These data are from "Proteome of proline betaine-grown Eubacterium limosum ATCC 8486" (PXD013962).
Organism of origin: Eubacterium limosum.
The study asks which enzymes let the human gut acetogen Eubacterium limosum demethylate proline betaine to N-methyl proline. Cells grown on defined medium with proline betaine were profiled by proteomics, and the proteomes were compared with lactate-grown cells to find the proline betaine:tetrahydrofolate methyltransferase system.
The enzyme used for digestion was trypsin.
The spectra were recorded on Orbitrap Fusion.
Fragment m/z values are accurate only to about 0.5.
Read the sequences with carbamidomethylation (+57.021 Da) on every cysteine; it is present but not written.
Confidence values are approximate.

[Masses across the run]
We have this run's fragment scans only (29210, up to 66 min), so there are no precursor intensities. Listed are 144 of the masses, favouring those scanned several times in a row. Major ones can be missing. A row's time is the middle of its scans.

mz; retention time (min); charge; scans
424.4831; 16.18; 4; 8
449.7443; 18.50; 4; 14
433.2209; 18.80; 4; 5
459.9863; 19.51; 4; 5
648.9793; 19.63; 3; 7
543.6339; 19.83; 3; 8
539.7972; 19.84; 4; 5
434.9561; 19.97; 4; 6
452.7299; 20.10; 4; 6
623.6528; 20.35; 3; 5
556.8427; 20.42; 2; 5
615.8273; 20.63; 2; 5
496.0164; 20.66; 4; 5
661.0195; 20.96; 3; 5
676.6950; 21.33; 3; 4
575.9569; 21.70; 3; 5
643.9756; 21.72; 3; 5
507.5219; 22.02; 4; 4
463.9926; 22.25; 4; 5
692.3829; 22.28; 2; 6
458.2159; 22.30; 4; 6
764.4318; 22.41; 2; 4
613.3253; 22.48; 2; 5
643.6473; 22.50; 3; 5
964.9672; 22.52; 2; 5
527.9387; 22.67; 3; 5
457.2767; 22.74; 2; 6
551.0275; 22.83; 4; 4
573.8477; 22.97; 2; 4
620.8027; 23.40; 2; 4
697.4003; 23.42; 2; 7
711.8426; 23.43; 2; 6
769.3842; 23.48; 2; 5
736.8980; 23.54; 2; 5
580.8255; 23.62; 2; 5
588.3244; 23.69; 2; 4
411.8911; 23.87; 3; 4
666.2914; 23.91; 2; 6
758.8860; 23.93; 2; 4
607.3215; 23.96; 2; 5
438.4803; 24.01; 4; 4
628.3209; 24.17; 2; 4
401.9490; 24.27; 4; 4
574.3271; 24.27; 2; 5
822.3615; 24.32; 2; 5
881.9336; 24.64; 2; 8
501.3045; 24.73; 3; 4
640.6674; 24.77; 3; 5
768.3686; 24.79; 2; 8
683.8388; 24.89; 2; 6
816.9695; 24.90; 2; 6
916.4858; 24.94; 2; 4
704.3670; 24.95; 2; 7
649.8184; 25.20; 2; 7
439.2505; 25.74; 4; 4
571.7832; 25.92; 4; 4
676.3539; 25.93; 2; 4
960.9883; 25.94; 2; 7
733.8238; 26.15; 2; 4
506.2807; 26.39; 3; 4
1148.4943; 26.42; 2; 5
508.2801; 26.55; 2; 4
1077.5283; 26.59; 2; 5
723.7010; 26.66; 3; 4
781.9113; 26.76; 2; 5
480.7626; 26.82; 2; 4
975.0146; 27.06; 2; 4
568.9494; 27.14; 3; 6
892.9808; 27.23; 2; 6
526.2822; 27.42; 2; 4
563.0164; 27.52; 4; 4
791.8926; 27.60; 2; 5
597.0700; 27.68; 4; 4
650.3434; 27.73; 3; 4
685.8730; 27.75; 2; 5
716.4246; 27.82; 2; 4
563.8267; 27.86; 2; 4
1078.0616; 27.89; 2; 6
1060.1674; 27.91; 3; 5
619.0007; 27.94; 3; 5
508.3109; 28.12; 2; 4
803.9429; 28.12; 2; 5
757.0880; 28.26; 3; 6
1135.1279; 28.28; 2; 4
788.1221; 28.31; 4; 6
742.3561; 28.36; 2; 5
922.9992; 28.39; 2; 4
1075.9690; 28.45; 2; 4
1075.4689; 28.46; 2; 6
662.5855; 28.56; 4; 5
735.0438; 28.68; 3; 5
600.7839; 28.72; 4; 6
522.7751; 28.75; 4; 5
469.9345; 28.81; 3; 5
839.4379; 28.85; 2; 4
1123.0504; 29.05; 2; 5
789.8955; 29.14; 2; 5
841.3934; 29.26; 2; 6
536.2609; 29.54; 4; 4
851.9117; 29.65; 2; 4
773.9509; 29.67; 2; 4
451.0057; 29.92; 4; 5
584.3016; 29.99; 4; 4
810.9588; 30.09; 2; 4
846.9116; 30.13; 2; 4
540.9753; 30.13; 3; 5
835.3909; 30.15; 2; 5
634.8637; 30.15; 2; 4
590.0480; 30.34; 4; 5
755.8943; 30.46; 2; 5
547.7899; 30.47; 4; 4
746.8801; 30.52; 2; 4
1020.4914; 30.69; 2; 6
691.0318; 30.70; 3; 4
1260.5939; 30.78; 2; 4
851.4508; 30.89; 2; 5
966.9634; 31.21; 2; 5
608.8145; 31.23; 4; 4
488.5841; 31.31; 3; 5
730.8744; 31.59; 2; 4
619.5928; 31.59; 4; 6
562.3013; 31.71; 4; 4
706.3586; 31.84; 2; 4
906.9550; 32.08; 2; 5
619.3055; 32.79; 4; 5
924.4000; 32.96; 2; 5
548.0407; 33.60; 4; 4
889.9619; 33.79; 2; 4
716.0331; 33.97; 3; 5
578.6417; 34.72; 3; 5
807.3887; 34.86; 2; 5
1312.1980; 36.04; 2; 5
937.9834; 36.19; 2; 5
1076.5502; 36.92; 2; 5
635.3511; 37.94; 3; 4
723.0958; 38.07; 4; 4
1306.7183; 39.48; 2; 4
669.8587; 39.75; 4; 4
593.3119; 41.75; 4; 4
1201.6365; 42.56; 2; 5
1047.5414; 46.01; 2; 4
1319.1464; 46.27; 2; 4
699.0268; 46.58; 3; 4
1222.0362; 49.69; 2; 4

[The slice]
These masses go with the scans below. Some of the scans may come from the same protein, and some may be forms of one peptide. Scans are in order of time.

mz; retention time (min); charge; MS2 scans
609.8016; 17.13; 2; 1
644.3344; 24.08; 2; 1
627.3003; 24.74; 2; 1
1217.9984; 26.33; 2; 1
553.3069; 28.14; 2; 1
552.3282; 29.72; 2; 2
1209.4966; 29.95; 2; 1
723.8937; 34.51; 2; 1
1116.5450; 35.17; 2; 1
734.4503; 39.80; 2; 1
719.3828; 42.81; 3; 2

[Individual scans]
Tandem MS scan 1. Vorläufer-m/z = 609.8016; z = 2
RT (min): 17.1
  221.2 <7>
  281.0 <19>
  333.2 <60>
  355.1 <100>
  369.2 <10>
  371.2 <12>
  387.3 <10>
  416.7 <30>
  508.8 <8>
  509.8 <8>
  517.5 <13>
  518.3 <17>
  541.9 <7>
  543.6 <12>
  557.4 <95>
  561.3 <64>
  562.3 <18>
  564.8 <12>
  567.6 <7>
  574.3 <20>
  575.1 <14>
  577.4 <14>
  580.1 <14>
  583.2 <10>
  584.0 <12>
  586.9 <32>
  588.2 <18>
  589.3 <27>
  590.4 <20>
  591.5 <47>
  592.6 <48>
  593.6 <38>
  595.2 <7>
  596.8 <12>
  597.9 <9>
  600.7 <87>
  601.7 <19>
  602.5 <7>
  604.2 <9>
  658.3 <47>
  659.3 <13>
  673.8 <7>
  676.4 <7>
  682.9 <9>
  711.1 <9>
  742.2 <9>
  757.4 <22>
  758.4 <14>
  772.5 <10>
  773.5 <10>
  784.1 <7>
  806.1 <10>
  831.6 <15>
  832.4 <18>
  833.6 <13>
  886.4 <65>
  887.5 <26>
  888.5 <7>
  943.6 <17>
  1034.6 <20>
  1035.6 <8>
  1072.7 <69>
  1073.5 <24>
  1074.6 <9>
Best hit: AISDRDVEGEK
How sure: confident
From: ABC transporter permease (PTZ04_01770, A0ABT5UJ96)
Fragment annotation: 333.2 y3; 561.3 y5; 676.4 y6; 832.4 y7; 416.7 y7^2; 1034.6 y9; 574.3 y10^2; 387.3 b4; 658.3 b6; 757.4 b7; 886.4 b8; 943.6 b9; 369.2 b4-18; 600.7 prec-18^2; 562.3 y5 isotope; 887.5 b8 isotope; 1035.6 y9 isotope

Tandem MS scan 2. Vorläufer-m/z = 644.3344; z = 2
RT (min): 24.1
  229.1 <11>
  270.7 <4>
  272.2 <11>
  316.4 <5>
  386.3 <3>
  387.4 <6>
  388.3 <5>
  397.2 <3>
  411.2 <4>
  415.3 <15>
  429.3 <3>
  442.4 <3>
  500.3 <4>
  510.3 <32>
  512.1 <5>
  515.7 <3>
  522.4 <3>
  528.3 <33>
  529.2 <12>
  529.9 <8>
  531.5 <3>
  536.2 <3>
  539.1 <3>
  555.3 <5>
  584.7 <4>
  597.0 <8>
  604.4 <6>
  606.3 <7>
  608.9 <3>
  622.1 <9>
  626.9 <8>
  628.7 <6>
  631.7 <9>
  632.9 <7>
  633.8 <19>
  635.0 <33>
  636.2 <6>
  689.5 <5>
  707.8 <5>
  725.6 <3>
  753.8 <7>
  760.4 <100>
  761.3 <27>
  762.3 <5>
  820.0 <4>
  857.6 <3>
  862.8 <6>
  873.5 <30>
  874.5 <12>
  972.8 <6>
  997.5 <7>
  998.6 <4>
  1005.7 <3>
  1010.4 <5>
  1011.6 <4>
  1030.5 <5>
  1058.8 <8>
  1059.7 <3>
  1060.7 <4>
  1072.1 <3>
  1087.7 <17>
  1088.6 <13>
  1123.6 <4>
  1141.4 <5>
Best hit: TVDVIPQQEMK
How sure: confident
From: ABC transporter permease (PTZ04_01770, A0ABT5UJ96)
Fragment annotation: 760.4 y6; 873.5 y7; 1087.7 y9; 316.4 b3; 415.3 b4; 528.3 b5; 397.2 b4-18; 510.3 b5-18; 1123.6 b10-18; 387.4 a4; 635.0 prec-18^2; 529.2 b5 isotope; 761.3 y6 isotope; 874.5 y7 isotope; 1088.6 y9 isotope

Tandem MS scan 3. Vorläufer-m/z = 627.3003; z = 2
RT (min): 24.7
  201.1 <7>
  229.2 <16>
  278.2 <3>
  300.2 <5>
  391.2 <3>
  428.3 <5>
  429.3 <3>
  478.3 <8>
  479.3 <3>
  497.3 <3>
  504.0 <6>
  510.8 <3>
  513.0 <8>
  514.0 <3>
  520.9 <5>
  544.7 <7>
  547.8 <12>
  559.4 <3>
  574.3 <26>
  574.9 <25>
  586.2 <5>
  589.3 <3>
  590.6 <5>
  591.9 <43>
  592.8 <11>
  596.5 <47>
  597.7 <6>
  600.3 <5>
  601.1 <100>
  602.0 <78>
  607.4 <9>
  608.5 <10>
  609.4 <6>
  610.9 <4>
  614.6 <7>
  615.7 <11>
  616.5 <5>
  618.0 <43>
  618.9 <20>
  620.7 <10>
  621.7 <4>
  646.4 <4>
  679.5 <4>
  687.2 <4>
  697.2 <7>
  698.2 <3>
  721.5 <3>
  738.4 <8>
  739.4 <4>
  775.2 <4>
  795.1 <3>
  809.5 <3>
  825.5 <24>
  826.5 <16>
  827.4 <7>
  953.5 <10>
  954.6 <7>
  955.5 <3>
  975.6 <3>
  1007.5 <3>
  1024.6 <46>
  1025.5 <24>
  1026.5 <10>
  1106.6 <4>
Best hit: VEAQSMESIMK as its M+1 isotope
How sure: confident
From: ABC transporter permease (PTZ04_01770, A0ABT5UJ96)
Fragment annotation: 278.2 y2; 391.2 y3; 478.3 y4; 607.4 y5; 738.4 y6; 825.5 y7; 953.5 y8; 1024.6 y9; 513.0 y9^2; 229.2 b2; 300.2 b3; 428.3 b4; 646.4 b6; 975.6 b9; 1106.6 b10; 589.3 y5-18; 1007.5 y9-17; 497.3 b5-18; 201.1 a2; 618.0 prec-18^2; 479.3 y4 isotope; 739.4 y6 isotope; 826.5 y7 isotope; 954.6 y8 isotope; 1025.5 y9 isotope

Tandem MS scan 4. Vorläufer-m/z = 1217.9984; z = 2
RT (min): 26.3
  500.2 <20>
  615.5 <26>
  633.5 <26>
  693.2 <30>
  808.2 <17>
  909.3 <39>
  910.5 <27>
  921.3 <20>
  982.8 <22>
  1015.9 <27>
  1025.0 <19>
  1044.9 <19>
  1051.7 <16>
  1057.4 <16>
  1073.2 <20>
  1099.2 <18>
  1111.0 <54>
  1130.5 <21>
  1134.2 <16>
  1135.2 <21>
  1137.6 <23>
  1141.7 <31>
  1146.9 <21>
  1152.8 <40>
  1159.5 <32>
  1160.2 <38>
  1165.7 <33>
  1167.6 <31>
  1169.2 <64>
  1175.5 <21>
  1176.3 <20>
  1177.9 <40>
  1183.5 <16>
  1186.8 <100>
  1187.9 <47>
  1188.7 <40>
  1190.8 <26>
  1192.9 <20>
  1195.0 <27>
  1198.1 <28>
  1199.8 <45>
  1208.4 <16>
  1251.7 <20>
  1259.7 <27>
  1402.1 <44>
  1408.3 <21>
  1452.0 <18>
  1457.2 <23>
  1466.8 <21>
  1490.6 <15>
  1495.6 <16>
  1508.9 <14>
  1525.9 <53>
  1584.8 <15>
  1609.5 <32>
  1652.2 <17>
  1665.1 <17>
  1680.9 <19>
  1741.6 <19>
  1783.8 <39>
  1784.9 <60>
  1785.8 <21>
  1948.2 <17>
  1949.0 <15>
Best hit: DVDGTYSNSDEDNITDEM(ox)IER as its M+1 isotope
How sure: fairly confident
From: ABC transporter permease (PTZ04_01770, A0ABT5UJ96)
Fragment annotation: 693.2 y5; 808.2 y6; 909.3 y7; 1251.7 y10; 1495.6 y12; 1783.8 y15; 1160.2 y20^2; 1183.5 b11; 1741.6 b16; 921.3 b9-18; 1208.4 prec-18^2

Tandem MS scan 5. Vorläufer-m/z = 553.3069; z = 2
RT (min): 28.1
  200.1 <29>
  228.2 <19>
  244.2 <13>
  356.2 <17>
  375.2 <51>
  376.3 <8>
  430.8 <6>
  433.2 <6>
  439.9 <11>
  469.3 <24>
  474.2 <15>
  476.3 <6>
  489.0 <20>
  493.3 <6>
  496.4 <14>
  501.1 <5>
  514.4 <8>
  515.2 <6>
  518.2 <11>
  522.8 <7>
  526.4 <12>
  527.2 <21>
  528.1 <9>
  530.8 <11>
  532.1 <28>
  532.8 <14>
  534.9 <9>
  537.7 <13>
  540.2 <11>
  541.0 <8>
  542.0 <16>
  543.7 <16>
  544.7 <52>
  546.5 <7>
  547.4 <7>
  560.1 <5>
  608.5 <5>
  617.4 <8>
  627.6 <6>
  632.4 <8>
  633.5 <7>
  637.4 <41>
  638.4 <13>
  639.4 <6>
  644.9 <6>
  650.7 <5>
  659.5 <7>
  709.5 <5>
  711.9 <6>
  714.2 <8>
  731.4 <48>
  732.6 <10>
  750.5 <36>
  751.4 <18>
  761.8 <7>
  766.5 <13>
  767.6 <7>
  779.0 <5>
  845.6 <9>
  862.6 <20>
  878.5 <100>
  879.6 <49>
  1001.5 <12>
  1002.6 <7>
Best hit: NIQLYVMPK
How sure: confident
From: ABC transporter permease (PTZ04_01770, A0ABT5UJ96)
Fragment annotation: 244.2 y2; 375.2 y3; 474.2 y4; 637.4 y5; 750.5 y6; 878.5 y7; 439.9 y7^2; 496.4 y8^2; 228.2 b2; 356.2 b3; 469.3 b4; 632.4 b5; 731.4 b6; 862.6 b7; 200.1 a2; 544.7 prec-18^2; 376.3 y3 isotope; 638.4 y5 isotope; 732.6 b6 isotope; 751.4 y6 isotope; 879.6 y7 isotope

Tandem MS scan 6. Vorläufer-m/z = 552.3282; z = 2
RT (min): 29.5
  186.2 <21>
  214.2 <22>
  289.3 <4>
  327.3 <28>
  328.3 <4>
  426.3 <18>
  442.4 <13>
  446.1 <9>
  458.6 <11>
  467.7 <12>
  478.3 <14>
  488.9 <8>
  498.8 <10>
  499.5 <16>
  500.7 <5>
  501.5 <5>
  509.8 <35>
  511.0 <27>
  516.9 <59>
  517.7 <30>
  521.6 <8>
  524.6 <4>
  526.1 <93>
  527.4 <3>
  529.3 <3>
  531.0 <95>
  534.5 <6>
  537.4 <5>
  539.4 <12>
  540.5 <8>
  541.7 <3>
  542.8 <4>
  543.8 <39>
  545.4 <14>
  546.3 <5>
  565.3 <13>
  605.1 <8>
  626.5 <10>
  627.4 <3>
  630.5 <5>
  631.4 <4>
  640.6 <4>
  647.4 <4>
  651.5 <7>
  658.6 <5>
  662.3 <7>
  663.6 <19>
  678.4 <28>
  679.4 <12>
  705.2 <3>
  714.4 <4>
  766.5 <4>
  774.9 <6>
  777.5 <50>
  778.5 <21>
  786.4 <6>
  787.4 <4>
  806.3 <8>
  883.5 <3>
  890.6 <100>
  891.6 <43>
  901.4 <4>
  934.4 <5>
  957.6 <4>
Best hit: NVIVISSIMK
How sure: confident
From: ABC transporter permease (PTZ04_01770, A0ABT5UJ96)
Fragment annotation: 478.3 y4; 565.3 y5; 678.4 y6; 777.5 y7; 890.6 y8; 446.1 y8^2; 214.2 b2; 327.3 b3; 426.3 b4; 539.4 b5; 626.5 b6; 957.6 b9; 186.2 a2; 627.4 b6 isotope; 679.4 y6 isotope; 778.5 y7 isotope; 891.6 y8 isotope

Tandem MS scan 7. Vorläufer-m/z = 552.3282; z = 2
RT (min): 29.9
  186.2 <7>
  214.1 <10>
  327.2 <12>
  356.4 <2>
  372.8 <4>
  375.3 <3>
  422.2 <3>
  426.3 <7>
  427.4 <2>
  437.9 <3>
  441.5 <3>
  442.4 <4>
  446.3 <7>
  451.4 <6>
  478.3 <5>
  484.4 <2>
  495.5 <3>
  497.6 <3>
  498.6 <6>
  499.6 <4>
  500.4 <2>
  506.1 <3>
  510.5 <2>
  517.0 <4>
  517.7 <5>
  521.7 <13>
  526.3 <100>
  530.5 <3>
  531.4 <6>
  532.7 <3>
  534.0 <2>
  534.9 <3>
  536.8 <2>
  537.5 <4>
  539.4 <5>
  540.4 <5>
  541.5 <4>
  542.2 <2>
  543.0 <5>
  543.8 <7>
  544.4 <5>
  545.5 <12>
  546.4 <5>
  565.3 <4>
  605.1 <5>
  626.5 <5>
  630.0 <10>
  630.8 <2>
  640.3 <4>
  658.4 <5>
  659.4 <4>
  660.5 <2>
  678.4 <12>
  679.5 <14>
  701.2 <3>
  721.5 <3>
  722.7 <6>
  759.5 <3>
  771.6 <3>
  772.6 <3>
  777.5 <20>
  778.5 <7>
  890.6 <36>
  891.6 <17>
Same precursor as scan 6 and at about the same time. Shared peaks include scan 6's b4, b5, b6, y4, y5, y6, y7 and y8.
Best hit: NVIVISSIMK
How sure: confident
From: ABC transporter permease (PTZ04_01770, A0ABT5UJ96)
Fragment annotation: 478.3 y4; 565.3 y5; 678.4 y6; 777.5 y7; 890.6 y8; 214.1 b2; 327.2 b3; 426.3 b4; 539.4 b5; 626.5 b6; 759.5 y7-18; 186.2 a2; 427.4 b4 isotope; 778.5 y7 isotope; 891.6 y8 isotope

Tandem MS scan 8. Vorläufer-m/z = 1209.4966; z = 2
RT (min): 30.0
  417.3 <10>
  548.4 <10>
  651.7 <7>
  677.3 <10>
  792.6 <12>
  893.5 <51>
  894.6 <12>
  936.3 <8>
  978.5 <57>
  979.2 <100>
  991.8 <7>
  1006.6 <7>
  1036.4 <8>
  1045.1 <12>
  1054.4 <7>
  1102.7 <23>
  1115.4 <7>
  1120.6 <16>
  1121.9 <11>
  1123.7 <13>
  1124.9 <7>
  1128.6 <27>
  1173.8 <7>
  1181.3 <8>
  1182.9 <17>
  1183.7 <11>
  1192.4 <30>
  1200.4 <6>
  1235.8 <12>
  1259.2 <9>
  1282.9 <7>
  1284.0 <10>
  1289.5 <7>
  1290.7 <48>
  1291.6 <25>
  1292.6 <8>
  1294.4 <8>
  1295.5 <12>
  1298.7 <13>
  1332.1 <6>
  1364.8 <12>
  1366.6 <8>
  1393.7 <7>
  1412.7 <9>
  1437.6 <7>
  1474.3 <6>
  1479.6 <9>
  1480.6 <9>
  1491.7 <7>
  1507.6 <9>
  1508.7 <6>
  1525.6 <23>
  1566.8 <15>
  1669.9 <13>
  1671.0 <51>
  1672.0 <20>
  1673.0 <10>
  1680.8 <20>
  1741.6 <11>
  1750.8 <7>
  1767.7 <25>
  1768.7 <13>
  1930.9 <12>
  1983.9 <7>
Best hit: DVDGTYSNSDEDNITDEMIER
How sure: confident
From: ABC transporter permease (PTZ04_01770, A0ABT5UJ96)
Fragment annotation: 417.3 y3; 548.4 y4; 677.3 y5; 792.6 y6; 893.5 y7; 1006.6 y8; 1120.6 y9; 1235.8 y10; 1364.8 y11; 1479.6 y12; 1566.8 y13; 1680.8 y14; 1767.7 y15; 1930.9 y16; 1045.1 y18^2; 1102.7 y19^2; 1054.4 b10; 1412.7 b13; 1525.6 b14; 1741.6 b16; 1750.8 y15-17; 1507.6 b14-18; 1983.9 b18-18; 894.6 y7 isotope; 1480.6 y12 isotope; 1768.7 y15 isotope

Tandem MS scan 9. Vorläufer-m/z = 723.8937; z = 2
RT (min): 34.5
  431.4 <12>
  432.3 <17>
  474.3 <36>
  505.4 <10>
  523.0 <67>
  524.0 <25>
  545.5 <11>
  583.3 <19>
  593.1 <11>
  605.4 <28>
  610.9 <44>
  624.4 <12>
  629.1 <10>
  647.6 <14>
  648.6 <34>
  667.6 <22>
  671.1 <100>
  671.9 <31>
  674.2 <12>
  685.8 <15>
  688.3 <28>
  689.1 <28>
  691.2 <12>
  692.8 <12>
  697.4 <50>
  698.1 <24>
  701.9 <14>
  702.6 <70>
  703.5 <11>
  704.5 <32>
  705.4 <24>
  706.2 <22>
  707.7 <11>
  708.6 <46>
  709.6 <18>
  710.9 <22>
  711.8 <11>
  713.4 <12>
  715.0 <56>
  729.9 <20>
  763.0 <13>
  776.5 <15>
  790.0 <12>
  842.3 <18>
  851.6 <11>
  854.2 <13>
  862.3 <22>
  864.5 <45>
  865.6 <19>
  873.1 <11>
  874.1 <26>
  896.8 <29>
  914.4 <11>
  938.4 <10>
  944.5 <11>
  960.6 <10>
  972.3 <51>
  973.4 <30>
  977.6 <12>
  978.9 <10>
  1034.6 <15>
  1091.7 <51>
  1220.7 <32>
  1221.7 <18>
Best hit: ILEGGLCVMSVLR
How sure: confident
From: MerR family transcriptional regulator (B2M23_18500, A0AAC9QXL6)
Fragment annotation: 474.3 y4; 605.4 y5; 704.5 y6; 864.5 y7; 977.6 y8; 1034.6 y9; 1091.7 y10; 1220.7 y11; 610.9 y11^2; 667.6 y12^2; 583.3 b6; 960.6 y8-17; 715.0 prec-18^2; 865.6 y7 isotope; 1221.7 y11 isotope

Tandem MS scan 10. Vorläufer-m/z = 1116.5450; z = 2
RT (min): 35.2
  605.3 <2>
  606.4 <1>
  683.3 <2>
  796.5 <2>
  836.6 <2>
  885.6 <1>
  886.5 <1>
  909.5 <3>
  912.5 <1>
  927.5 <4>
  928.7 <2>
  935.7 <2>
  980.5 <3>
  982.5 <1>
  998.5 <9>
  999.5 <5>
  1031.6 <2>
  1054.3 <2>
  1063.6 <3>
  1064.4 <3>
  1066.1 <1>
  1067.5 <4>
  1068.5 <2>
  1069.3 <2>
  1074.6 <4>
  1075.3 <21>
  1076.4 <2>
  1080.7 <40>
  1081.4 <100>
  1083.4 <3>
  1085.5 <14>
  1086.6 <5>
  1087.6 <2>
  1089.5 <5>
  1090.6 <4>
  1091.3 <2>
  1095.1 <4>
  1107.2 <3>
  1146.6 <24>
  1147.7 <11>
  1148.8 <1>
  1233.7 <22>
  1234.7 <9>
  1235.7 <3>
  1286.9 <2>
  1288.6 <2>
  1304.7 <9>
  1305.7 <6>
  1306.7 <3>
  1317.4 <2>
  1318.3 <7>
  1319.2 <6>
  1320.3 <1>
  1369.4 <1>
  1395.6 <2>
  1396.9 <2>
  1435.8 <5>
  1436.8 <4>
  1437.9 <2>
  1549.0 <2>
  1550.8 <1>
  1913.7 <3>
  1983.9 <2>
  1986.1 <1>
Best hit: GYSMIMLMASPNVSSTELATK as its M+1 isotope
How sure: fairly confident
From: ABC transporter permease (PTZ04_01770, A0ABT5UJ96)
Fragment annotation: 836.6 y8; 1146.6 y11; 1233.7 y12; 1304.7 y13; 1435.8 y14; 1549.0 y15; 927.5 b8; 998.5 b9; 1085.5 b10; 1395.6 b13; 1983.9 b19; 1031.6 y10-18; 909.5 b8-18; 980.5 b9-18; 1067.5 b10-18; 1107.2 prec-18^2; 999.5 b9 isotope; 1086.6 b10 isotope; 1147.7 y11 isotope; 1234.7 y12 isotope; 1305.7 y13 isotope; 1436.8 y14 isotope

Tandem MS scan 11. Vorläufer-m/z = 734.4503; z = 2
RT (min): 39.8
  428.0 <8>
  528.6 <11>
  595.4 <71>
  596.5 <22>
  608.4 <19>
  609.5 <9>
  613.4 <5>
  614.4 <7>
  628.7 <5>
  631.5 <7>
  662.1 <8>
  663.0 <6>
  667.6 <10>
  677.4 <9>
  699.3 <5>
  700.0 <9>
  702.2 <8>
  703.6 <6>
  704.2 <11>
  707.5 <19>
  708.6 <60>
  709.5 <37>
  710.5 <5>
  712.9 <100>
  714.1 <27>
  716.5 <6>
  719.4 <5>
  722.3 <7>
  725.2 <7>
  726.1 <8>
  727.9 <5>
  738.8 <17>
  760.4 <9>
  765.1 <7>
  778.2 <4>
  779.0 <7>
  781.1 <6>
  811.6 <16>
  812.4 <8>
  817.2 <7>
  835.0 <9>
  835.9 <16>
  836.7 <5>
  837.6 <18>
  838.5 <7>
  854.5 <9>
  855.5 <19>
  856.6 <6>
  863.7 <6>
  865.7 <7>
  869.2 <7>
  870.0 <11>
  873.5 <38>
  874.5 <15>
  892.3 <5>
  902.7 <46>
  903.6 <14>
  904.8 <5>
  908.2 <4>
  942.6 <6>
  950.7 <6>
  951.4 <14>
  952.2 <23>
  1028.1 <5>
Best hit: LAVFSIELPPLIR
How sure: fairly confident
From: Sigma-54-dependent Fis family transcriptional regulator (B2M23_03450, A0AAC9QRP8)
Fragment annotation: 595.4 y5; 708.6 y6; 837.6 y7; 950.7 y8; 631.5 b6; 760.4 b7; 873.5 b8; 613.4 b6-18; 855.5 b8-18; 942.6 a9; 596.5 y5 isotope; 838.5 y7 isotope; 856.6 b8-18 isotope; 874.5 b8 isotope

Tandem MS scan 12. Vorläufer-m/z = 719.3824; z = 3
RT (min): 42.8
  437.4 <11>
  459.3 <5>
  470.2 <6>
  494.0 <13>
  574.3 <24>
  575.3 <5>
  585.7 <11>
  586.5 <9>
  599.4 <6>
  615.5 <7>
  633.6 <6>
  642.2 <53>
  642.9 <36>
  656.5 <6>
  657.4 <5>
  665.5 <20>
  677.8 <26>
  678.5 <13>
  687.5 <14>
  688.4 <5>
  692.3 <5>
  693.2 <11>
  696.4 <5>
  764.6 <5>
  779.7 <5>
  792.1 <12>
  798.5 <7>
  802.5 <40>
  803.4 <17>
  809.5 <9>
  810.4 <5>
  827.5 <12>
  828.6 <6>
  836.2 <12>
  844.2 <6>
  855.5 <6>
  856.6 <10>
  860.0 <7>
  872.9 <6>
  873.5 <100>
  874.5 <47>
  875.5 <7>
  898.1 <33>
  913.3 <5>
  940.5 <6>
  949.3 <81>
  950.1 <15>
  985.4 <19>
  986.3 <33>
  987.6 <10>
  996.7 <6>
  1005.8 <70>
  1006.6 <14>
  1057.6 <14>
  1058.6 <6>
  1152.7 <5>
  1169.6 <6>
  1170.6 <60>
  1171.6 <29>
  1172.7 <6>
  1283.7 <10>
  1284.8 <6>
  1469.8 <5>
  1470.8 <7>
Best hit: unknown

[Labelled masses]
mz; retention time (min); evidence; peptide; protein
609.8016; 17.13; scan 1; AISDRDVEGEK; ABC transporter permease (A0ABT5UJ96)
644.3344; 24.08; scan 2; TVDVIPQQEMK; ABC transporter permease (A0ABT5UJ96)
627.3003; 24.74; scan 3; VEAQSMESIMK as its M+1 isotope; ABC transporter permease (A0ABT5UJ96)
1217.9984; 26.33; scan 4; DVDGTYSNSDEDNITDEM(ox)IER as its M+1 isotope; ABC transporter permease (A0ABT5UJ96)
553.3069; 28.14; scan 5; NIQLYVMPK; ABC transporter permease (A0ABT5UJ96)
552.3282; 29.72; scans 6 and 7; NVIVISSIMK; ABC transporter permease (A0ABT5UJ96)
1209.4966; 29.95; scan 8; DVDGTYSNSDEDNITDEMIER; ABC transporter permease (A0ABT5UJ96)
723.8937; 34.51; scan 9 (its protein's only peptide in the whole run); ILEGGLCVMSVLR; MerR family transcriptional regulator (A0AAC9QXL6) (rests on one peptide)
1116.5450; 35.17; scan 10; GYSMIMLMASPNVSSTELATK as its M+1 isotope; ABC transporter permease (A0ABT5UJ96)
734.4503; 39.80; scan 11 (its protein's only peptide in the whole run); LAVFSIELPPLIR; Sigma-54-dependent Fis family transcriptional regulator (A0AAC9QRP8) (rests on one peptide)
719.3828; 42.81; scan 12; unknown; -

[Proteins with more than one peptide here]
- Scans 1, 2, 3, 4, 5, 6, 7, 8 and 10: 7 peptides of ABC transporter permease (PTZ04_01770, A0ABT5UJ96). These scans cover residues 60-89, 112-122, 143-163, 236-256 and 273-283 of its 418 residues.